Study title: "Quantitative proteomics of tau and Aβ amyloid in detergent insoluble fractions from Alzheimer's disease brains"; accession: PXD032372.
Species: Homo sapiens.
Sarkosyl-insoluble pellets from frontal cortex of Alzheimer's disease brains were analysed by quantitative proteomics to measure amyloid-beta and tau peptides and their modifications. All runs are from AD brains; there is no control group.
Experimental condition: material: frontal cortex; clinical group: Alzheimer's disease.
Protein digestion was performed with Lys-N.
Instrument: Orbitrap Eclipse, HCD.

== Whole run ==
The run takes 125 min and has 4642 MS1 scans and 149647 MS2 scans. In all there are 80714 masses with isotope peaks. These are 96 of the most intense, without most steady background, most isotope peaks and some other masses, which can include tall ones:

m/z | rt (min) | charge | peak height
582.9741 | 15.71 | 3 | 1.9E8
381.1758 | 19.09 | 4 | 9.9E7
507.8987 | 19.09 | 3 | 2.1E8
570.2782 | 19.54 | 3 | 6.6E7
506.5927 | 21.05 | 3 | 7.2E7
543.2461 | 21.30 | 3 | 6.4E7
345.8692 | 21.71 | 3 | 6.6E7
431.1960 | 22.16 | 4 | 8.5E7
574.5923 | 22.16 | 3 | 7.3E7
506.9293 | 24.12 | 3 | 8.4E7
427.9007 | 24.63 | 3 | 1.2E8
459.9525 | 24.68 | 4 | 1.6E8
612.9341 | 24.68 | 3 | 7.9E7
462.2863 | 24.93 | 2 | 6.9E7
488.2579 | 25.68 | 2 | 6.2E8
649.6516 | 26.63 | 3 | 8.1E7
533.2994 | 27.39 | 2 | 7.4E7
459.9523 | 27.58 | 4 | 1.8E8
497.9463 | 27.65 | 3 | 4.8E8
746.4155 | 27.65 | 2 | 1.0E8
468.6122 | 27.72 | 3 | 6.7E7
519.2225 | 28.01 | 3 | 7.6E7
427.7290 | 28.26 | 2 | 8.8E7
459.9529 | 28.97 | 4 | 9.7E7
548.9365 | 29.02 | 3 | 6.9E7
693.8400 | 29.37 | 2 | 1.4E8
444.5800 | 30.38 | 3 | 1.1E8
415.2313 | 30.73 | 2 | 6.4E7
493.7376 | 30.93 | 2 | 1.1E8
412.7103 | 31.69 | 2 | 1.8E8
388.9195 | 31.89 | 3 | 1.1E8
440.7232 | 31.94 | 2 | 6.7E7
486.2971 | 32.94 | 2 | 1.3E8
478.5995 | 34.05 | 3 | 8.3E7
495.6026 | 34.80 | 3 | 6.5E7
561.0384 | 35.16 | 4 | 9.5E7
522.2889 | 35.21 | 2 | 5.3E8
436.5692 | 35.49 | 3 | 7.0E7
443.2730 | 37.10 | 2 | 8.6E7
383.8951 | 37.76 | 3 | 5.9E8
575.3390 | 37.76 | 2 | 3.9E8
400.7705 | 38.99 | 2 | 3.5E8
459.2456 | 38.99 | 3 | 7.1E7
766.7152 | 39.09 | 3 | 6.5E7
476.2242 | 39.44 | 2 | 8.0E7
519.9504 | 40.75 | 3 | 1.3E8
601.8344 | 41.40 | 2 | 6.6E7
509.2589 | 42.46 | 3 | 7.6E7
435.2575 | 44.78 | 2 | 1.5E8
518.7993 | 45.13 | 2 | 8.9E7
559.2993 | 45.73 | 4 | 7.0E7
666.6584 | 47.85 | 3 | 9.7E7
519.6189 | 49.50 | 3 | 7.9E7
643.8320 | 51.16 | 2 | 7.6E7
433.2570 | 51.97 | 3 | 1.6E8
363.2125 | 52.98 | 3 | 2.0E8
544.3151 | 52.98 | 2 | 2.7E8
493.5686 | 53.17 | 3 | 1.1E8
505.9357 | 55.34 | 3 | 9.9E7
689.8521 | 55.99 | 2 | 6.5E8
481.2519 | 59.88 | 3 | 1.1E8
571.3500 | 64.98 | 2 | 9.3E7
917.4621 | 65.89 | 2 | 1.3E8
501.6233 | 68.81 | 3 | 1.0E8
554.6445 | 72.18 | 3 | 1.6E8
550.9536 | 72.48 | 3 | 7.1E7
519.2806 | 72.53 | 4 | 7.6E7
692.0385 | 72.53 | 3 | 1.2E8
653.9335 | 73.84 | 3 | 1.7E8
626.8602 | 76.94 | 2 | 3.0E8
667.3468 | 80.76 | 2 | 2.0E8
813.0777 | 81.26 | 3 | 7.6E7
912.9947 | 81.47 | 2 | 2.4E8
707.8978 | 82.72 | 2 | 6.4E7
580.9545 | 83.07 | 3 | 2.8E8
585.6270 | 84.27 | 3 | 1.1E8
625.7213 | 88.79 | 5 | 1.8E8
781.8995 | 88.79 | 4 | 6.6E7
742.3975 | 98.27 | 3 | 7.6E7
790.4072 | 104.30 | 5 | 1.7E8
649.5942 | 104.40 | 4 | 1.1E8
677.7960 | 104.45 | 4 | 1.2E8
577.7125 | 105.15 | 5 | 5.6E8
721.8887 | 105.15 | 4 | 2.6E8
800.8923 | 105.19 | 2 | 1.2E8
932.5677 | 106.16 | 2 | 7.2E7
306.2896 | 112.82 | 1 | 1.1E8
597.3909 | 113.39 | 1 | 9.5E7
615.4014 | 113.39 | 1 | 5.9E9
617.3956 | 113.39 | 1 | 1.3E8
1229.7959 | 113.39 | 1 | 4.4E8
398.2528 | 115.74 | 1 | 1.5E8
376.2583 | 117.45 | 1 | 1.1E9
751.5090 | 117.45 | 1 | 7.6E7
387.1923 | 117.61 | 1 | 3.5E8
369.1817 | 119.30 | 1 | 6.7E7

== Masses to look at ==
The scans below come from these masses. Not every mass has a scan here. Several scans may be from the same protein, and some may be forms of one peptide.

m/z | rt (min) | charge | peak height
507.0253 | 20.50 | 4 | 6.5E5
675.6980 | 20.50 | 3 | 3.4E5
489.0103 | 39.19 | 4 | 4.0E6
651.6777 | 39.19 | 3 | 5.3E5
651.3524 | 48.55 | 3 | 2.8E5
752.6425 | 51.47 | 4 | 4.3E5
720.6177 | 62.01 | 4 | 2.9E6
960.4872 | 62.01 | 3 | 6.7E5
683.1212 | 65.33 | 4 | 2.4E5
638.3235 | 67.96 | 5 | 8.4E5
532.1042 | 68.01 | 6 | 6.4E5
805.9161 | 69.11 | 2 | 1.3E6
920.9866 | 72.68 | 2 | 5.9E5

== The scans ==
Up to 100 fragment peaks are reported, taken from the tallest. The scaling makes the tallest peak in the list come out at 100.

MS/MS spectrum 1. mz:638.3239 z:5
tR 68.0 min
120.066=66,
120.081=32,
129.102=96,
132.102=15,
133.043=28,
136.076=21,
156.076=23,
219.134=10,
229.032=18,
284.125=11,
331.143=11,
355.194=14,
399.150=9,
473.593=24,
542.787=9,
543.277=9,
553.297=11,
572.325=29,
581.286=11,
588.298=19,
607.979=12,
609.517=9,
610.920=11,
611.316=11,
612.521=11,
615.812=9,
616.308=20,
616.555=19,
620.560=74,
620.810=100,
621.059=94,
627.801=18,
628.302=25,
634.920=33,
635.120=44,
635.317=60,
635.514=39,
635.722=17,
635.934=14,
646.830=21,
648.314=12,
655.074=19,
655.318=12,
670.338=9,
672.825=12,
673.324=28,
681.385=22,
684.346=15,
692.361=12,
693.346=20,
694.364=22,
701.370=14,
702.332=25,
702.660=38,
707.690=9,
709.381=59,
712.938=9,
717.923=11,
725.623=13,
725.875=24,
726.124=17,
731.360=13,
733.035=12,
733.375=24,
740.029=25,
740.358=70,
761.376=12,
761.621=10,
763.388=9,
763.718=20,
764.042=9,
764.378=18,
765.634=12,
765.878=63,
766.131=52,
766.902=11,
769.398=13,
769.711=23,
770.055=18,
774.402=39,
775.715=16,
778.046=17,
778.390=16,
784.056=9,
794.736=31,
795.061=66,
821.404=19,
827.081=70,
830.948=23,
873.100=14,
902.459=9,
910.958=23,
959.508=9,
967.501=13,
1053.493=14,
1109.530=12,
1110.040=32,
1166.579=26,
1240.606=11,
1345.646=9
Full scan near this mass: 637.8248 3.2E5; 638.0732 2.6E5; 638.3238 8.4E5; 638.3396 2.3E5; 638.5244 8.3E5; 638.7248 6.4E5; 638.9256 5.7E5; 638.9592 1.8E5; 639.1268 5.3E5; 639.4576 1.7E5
Peptide candidates:
1. KC[Carbamidomethyl]GIIHPGEDFLC[Carbamidomethyl]LEGKEFNRRIRNE, probability 0.90
Protein: Plasma membrane calcium-transporting ATPase 2 (ATP2B2, Q01814)
Marked peaks:
681.385: y10 2+
473.593: y11 3+ +G
774.402: y12 2+ +E
830.948: y13 2+ +L
910.958: y14 2+ +C[Carbamidomethyl]
967.501: y15 2+ +L
694.364: y16 3+ +F
775.715: y18 3+ +ED
794.736: y19 3+ +G
827.081: y20 3+ +P
572.325: b5
709.381: b6 +H
355.194: b6 2+
627.801: b11 2+
684.346: b12 2+ +L
701.370: y11-NH3 2+
765.878: y12-NH3 2+
902.459: y14-NH3 2+
692.361: b6-NH3
634.920: prec-NH3 5+
284.125: internal-PGE
331.143: internal-C[Carbamidomethyl]GI
399.150: internal-PGED
120.081: Imm-F
133.043: Imm-C(cam)
628.302: b11 2+ isotope
635.120: prec-NH3 5+ isotope
635.317: prec-NH3 5+ 2nd isotope
635.514: prec-NH3 5+ 3rd isotope

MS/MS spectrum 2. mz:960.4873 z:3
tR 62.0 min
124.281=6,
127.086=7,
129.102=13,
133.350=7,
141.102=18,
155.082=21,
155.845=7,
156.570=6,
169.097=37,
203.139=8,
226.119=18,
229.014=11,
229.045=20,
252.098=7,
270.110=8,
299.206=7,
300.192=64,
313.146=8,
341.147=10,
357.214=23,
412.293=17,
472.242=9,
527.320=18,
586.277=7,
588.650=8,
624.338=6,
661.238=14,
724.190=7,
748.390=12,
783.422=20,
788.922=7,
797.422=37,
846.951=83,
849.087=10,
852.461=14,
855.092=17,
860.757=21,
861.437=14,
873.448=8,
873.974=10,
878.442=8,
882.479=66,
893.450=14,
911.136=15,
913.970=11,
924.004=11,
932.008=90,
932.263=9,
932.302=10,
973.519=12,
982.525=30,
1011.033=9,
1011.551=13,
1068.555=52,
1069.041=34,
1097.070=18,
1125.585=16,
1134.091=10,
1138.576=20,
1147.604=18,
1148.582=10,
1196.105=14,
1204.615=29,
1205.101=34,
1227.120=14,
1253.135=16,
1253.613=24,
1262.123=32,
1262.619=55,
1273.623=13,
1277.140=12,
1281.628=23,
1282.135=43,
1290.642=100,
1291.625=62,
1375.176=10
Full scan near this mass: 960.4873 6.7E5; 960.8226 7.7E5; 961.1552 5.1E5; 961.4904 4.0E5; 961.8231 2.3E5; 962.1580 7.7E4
Peptide candidates:
1. KGIIDSTHTEQRQVVAVTGDGTNDGPAL, probability 0.99
Protein: Plasma membrane calcium-transporting ATPase 2 (ATP2B2, Q01814)
Marked peaks:
203.139: y2 +AL
300.192: y3 +P
357.214: y4 +G
472.242: y5 +D
586.277: y6 +N
299.206: b3 +KGI
412.293: b4 +I
527.320: b5 +D
852.461: b8 +STH
797.422: b14 2+
846.951: b15 2+ +V
882.479: b16 2+ +A
932.008: b17 2+ +V
982.525: b18 2+ +T
1011.033: b19 2+ +G
1068.555: b20 2+ +D
1097.070: b21 2+ +G
1147.604: b22 2+ +T
1204.615: b23 2+ +N
1262.123: b24 2+ +D
1290.642: b25 2+ +G
169.097: b2-NH3
141.102: b3-H2O 2+
788.922: b14-NH3 2+
873.974: b16-NH3 2+
973.519: b18-H2O 2+
1138.576: b22-H2O 2+
1196.105: b23-NH3 2+
1253.135: b24-H2O 2+
1253.613: b24-NH3 2+
1281.628: b25-H2O 2+
1282.135: b25-NH3 2+
127.086: internal-GP-CO
155.082: internal-GP
226.119: internal-GPA
270.110: internal-DGP
341.147: internal-DGPA
1262.619: b24 2+ isotope

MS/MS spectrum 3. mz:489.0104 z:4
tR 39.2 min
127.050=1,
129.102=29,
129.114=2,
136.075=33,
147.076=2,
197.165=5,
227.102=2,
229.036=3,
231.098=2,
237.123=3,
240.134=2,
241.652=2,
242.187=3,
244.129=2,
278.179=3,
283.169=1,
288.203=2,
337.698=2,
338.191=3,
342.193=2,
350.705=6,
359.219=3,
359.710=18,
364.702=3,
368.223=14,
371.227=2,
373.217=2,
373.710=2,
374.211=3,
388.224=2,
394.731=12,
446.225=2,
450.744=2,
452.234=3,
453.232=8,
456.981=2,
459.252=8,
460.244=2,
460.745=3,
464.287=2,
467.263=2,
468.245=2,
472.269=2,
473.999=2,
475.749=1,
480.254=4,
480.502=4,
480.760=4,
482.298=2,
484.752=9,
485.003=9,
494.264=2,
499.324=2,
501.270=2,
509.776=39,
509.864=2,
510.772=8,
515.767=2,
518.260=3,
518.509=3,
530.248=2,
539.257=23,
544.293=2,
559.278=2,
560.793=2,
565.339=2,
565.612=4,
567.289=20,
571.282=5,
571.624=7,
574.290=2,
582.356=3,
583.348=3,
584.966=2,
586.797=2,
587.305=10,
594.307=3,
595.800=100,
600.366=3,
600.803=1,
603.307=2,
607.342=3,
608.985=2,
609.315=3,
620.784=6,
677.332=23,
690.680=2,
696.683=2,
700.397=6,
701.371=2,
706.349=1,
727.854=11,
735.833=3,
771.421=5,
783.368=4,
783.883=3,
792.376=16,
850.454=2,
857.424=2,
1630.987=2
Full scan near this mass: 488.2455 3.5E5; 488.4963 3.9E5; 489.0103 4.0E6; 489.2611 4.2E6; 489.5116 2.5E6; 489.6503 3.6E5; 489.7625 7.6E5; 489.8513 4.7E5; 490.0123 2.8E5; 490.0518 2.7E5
Peptide candidates:
1. KIKETYGDTEAIC[Carbamidomethyl]RRL, probability 0.99
Protein: Plasma membrane calcium-transporting ATPase 2 (ATP2B2, Q01814)
Marked peaks:
288.203: y2 +RL
394.731: y6 2+
459.252: y7 2+ +E
509.776: y8 2+ +T
567.289: y9 2+ +D
595.800: y10 2+ +G
677.332: y11 2+ +Y
727.854: y12 2+ +T
792.376: y13 2+ +E
571.282: y14 3+ +K
608.985: y15 3+ +I
242.187: b2 +KI
499.324: b4 +KE
600.366: b5 +T
468.245: b8 2+ +YGD
587.305: y4-NH3
700.397: y5-NH3
771.421: y6-NH3
450.744: y7-NH3 2+
586.797: y10-H2O 2+
783.368: y13-H2O 2+
482.298: b4-NH3
241.652: b4-NH3 2+
582.356: b5-H2O
583.348: b5-NH3
373.217: b6-H2O 2+
373.710: b6-NH3 2+
574.290: b10-H2O 2+
484.752: prec-NH3 4+
231.098: internal-ET
371.227: internal-IKE
129.114: Imm-R
136.075: Imm-Y
485.003: prec-NH3 4+ isotope
609.315: y15 3+ isotope

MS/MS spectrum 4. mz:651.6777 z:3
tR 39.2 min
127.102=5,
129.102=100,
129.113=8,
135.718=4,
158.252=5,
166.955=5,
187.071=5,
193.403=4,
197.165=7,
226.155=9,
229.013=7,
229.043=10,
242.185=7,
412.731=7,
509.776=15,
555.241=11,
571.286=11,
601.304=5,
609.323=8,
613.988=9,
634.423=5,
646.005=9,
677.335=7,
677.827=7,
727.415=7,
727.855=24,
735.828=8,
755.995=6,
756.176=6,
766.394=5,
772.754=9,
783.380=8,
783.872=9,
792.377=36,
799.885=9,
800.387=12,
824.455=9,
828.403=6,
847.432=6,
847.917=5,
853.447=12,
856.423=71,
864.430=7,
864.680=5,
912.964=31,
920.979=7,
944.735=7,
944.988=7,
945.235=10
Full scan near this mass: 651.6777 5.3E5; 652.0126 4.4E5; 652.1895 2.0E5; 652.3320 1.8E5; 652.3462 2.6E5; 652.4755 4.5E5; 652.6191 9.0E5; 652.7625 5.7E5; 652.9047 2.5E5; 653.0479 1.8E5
Same neutral mass as scan 3, at another charge and at about the same time. The peaks in common include scan 3's b2, y8 2+, y11 2+, y12 2+, y13 2+ and y14 3+.
Peptide candidates:
1. KIKETYGDTEAIC[Carbamidomethyl]RRL, probability 0.90
Protein: Plasma membrane calcium-transporting ATPase 2 (ATP2B2, Q01814)
Marked peaks:
509.776: y8 2+
677.335: y11 2+ +YGD
727.855: y12 2+ +T
792.377: y13 2+ +E
856.423: y14 2+ +K
571.286: y14 3+
912.964: y15 2+ +I
242.185: b2 +KI
847.917: y14-NH3 2+
646.005: prec-NH3 3+
129.113: Imm-R

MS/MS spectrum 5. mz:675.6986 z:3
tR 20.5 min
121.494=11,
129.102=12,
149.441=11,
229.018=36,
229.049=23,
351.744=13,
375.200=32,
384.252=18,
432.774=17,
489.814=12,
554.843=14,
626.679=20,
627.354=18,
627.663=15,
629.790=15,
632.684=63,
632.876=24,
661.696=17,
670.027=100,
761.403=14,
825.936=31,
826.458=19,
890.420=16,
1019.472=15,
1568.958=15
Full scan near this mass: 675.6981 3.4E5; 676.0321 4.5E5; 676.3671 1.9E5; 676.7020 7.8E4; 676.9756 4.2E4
Peptide candidates:
1. KRRALAAPAAEEKEEARE, probability 0.90
Protein: Large neutral amino acids transporter small subunit 1 (SLC7A5, Q01650)
Marked peaks:
375.200: y3 +ARE
890.420: y7
1019.472: y8 +E
629.790: y11 2+ +PAA
384.252: b7 2+
432.774: b8 2+ +P
825.936: b15 2+
670.027: prec-NH3 3+

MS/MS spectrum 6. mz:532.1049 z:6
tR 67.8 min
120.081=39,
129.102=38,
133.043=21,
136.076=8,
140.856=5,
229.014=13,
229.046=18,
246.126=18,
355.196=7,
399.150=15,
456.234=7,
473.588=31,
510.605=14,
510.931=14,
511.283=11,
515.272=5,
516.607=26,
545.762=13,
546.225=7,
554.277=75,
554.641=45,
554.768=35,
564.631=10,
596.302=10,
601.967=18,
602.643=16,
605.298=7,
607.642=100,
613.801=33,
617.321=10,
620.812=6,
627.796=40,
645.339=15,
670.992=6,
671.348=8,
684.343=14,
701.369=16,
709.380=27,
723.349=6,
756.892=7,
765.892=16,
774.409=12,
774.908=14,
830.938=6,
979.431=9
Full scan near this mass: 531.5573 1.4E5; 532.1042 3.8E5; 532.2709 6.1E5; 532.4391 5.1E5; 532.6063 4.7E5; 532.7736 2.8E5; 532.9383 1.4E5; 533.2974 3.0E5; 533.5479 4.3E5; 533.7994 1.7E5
Same neutral mass as scan 1, in a different charge state and at about the same time. Shared peaks include scan 1's b6, b6 2+, b11 2+, b12 2+, y11 3+, y12 2+ and y13 2+.
Peptide candidates:
1. KC[Carbamidomethyl]GIIHPGEDFLC[Carbamidomethyl]LEGKEFNRRIRNE, probability 0.90
Protein: Plasma membrane calcium-transporting ATPase 2 (ATP2B2, Q01814)
Marked peaks:
617.321: y9 2+
473.588: y11 3+ +GK
774.409: y12 2+ +E
516.607: y12 3+
830.938: y13 2+ +L
607.642: y14 3+ +C[Carbamidomethyl]
645.339: y15 3+ +L
709.380: b6
355.196: b6 2+
554.277: b10 2+
627.796: b11 2+ +F
684.343: b12 2+ +L
701.369: y11-NH3 2+
765.892: y12-NH3 2+
545.762: b10-NH3 2+
399.150: internal-PGED
120.081: Imm-F
133.043: Imm-C(cam)
774.908: y12 2+ isotope

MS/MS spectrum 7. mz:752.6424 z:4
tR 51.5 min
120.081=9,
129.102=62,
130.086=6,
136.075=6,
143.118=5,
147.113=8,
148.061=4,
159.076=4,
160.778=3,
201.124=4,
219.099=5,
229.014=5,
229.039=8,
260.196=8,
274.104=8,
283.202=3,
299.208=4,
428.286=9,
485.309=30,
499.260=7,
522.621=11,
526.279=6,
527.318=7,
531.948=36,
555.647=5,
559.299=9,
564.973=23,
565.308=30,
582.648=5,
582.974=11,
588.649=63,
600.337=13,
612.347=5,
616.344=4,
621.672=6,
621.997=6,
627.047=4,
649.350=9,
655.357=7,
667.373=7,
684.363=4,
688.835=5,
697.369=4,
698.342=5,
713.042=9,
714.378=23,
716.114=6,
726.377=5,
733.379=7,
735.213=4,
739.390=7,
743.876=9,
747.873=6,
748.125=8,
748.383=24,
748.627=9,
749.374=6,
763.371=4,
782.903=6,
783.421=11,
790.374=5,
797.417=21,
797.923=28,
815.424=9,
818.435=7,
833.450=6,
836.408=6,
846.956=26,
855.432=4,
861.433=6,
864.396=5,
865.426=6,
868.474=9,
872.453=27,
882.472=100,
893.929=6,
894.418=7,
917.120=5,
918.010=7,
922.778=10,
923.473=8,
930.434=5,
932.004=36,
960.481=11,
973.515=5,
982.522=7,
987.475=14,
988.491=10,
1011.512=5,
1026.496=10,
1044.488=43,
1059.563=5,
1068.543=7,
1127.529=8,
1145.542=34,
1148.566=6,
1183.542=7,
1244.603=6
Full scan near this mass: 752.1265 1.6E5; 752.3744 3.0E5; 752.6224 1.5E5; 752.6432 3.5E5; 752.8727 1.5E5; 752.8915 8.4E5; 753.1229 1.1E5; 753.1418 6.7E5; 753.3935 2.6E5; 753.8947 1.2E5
Against scan 2, this peptide measures about 128.10 Da heavier. Shared peaks include scan 2's b3, b5, b14 2+, b15 2+, b16 2+, b17 2+, b18 2+ and b20 2+. Moved by the same mass: that scan's y3 to 428.286 (y4 here), y4 to 485.309 (y5 here), y5 to 600.337 (y6 here), y6 to 714.378 (y7 here).
Peptide candidates:
1. KGIIDSTHTEQRQVVAVTGDGTNDGPALK, probability 0.99
Protein: Plasma membrane calcium-transporting ATPase 2 (ATP2B2, Q01814)
Marked peaks:
147.113: y1 +K
260.196: y2 +L
428.286: y4 +PA
485.309: y5 +G
600.337: y6 +D
714.378: y7 +N
815.424: y8 +T
872.453: y9 +G
987.475: y10 +D
1044.488: y11 +G
1145.542: y12 +T
1244.603: y13 +V
960.481: y28 3+
299.208: b3 +KGI
527.318: b5 +ID
797.417: b14 2+
531.948: b14 3+
846.956: b15 2+ +V
564.973: b15 3+
882.472: b16 2+ +A
588.649: b16 3+
932.004: b17 2+ +V
621.672: b17 3+
982.522: b18 2+ +T
655.357: b18 3+
1068.543: b20 2+ +GD
129.102: y1-H2O
130.086: y1-NH3
855.432: y9-NH3
1026.496: y11-H2O
1127.529: y12-H2O
973.515: b18-H2O 2+
1059.563: b20-H2O 2+
748.383: prec-NH3 4+
159.076: internal-TG
201.124: internal-VT
274.104: internal-TGD
565.308: b15 3+ isotope
797.923: b14 2+ isotope

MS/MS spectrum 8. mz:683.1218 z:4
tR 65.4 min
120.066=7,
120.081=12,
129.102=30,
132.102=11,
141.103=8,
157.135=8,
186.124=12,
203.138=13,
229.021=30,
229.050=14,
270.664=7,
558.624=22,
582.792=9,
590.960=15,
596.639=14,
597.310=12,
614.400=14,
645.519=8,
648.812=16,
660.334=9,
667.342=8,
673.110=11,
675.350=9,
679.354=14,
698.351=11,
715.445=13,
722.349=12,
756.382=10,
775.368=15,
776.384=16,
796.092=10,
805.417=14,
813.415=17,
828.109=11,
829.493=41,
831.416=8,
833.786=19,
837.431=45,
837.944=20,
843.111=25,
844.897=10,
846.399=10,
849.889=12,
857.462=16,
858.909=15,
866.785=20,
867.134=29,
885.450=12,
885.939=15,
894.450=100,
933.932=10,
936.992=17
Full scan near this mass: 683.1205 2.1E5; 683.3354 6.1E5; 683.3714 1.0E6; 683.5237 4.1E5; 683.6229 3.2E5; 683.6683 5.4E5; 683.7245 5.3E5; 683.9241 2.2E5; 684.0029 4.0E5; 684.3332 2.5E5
Peptide candidates:
1. KC[Carbamidomethyl]QRAGITVRMVTGDNINTARAIAI, probability 0.90
Protein: Plasma membrane calcium-transporting ATPase 2 (ATP2B2, Q01814)
Marked peaks:
132.102: y1 +I
203.138: y2 +A
614.400: y6
715.445: y7 +T
829.493: y8 +N
837.431: b15 2+
558.624: b15 3+
894.450: b16 2+ +N
596.639: b16 3+
805.417: b22 3+
843.111: b23 3+ +I
866.785: b24 3+ +A
885.450: b16-H2O 2+
885.939: b16-NH3 2+

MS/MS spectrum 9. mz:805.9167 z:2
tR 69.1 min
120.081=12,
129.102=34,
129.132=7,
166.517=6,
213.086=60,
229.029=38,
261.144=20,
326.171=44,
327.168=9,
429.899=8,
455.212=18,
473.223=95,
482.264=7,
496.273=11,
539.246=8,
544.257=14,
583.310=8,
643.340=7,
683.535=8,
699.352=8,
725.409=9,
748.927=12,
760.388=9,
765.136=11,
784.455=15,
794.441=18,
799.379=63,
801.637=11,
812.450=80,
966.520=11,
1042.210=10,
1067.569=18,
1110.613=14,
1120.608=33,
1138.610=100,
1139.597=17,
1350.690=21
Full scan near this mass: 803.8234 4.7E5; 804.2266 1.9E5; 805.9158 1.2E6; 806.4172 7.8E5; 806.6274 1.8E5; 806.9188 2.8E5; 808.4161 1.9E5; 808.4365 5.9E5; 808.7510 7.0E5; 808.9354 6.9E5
Peptide candidates:
1. KTSPVEGLPGTAPDLE, probability 0.90
Protein: Plasma membrane calcium-transporting ATPase 2 (ATP2B2, Q01814)
Marked peaks:
261.144: y2 +LE
473.223: y4 +PD
544.257: y5 +A
799.379: y8 +PGT
812.450: b8
966.520: b10 +PG
1067.569: b11 +T
1138.610: b12 +A
1350.690: b14 +PD
455.212: y4-H2O
496.273: b5-NH3
794.441: b8-H2O
1120.608: b12-H2O
784.455: a8
1110.613: a12
213.086: internal-PD
326.171: internal-PVE
327.168: internal-PGTA
539.246: internal-PGTAPD

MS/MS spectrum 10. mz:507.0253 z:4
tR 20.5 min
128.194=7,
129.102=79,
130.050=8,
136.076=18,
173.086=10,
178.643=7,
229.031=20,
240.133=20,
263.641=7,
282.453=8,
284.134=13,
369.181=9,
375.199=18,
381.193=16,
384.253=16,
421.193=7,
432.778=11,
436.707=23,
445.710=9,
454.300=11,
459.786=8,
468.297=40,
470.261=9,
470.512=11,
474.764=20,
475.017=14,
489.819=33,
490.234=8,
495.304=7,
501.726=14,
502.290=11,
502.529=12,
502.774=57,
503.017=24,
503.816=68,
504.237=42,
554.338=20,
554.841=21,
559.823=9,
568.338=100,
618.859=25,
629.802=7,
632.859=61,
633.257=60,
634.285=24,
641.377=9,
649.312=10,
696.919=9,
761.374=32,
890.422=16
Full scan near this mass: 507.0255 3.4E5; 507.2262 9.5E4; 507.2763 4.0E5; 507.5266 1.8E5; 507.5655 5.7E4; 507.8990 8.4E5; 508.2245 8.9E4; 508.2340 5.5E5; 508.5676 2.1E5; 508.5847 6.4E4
Same neutral mass as scan 5, in a different charge state and at about the same time. The peaks in common include that scan's b7 2+, b8 2+, y3, y7 and y11 2+.
Peptide candidates:
1. KRRALAAPAAEEKEEARE, probability 0.99
Protein: Large neutral amino acids transporter small subunit 1 (SLC7A5, Q01650)
Marked peaks:
375.199: y3 +ARE
504.237: y4 +E
761.374: y6 +KE
381.193: y6 2+
890.422: y7 +E
445.710: y7 2+
629.802: y11 2+
384.253: b7 2+
432.778: b8 2+ +P
468.297: b9 2+ +A
503.816: b10 2+ +A
568.338: b11 2+ +E
632.859: b12 2+ +E
130.050: y1-H2O
436.707: y7-H2O 2+
501.726: y8-NH3 2+
459.786: b9-NH3 2+
495.304: b10-NH3 2+
559.823: b11-NH3 2+
502.529: prec-H2O 4+
502.774: prec-NH3 4+
240.133: internal-AAP

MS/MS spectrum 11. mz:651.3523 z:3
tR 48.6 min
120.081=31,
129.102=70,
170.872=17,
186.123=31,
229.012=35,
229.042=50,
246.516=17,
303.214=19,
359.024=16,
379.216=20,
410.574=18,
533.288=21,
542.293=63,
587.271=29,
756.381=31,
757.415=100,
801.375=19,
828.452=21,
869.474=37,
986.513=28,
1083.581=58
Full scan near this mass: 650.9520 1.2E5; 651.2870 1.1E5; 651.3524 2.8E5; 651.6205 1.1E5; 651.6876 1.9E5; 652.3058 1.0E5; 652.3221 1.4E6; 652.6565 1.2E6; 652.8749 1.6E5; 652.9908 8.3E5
Peptide candidates:
1. [Carbamidomethyl]-KTSPVEGLPGTAPDLEKR, probability 0.15
2. KTSPVE[Carbamidomethyl]GLPGTAPDLEKR, probability 0.10
3. K[Carbamidomethyl]TSPVEGLPGTAPDLEKR, probability 0.05
The site of the modification is ambiguous.
Protein: Plasma membrane calcium-transporting ATPase 2 (ATP2B2, Q01814), if the peptide is right
Marked peaks under the best match:
303.214: y2 +KR
757.415: y6
379.216: y6 2+
828.452: y7 +A
986.513: y9 +GT
1083.581: y10 +P
542.293: y10 2+
186.123: b1 +[Carbamidomethyl]-K
756.381: b7
869.474: b8 +L
533.288: y10-H2O 2+

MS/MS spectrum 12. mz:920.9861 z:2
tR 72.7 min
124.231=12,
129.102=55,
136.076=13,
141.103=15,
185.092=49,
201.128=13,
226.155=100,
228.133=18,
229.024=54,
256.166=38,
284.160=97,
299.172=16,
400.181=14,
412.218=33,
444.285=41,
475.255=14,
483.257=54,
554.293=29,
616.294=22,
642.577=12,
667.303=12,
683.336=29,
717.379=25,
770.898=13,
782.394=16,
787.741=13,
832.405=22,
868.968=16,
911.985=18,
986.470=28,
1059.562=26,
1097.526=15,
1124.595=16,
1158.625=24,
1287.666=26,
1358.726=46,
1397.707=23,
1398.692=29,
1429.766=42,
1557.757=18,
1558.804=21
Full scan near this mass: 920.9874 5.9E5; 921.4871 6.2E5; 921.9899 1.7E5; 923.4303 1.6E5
Peptide candidates:
1. [Acetyl]-AAVQAAEVKVDGSEPKLS, probability 0.99
Protein: Lysine--tRNA ligase (KARS1, Q15046)
Marked peaks:
444.285: y4
717.379: y7 +GSE
832.405: y8 +D
1059.562: y10 +KV
1158.625: y11 +V
1287.666: y12 +E
1358.726: y13 +A
1429.766: y14 +A
185.092: b2 +[Acetyl]-AA
284.160: b3 +V
412.218: b4 +Q
483.257: b5 +A
554.293: b6 +A
683.336: b7 +E
782.394: b8 +V
1124.595: b11 +KVD
1397.707: b14 +GSE
770.898: y15-NH3 2+
256.166: a3
911.985: prec-H2O 2+
226.155: internal-PK
228.133: internal-VQ
299.172: internal-AVQ
400.181: internal-QAAE

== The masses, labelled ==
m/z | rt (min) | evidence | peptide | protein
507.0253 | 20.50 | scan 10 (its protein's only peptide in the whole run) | KRRALAAPAAEEKEEARE | SLC7A5 (rests on one peptide)
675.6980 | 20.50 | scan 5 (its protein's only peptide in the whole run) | KRRALAAPAAEEKEEARE | SLC7A5 (rests on one peptide)
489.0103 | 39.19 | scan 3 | KIKETYGDTEAIC[Carbamidomethyl]RRL | ATP2B2
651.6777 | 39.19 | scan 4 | KIKETYGDTEAIC[Carbamidomethyl]RRL | ATP2B2
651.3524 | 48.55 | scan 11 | [Carbamidomethyl]-KTSPVEGLPGTAPDLEKR (only a guess) | ATP2B2, if the peptide is right
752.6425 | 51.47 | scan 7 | KGIIDSTHTEQRQVVAVTGDGTNDGPALK | ATP2B2
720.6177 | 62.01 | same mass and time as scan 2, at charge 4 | KGIIDSTHTEQRQVVAVTGDGTNDGPAL | ATP2B2
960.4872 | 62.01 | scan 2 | KGIIDSTHTEQRQVVAVTGDGTNDGPAL | ATP2B2
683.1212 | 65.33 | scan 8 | KC[Carbamidomethyl]QRAGITVRMVTGDNINTARAIAI | ATP2B2
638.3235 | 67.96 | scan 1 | KC[Carbamidomethyl]GIIHPGEDFLC[Carbamidomethyl]LEGKEFNRRIRNE | ATP2B2
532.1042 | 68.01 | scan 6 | KC[Carbamidomethyl]GIIHPGEDFLC[Carbamidomethyl]LEGKEFNRRIRNE | ATP2B2
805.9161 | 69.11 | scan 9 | KTSPVEGLPGTAPDLE | ATP2B2
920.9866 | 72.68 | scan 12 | [Acetyl]-AAVQAAEVKVDGSEPKLS | KARS1

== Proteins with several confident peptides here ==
- Scans 1, 2, 3, 4, 6, 7, 8 and 9: 6 peptides of Plasma membrane calcium-transporting ATPase 2 (ATP2B2, Q01814). These scans cover residues 45-76, 719-769 and 801-829 of its 1243 residues. Scan 11 may belong here too.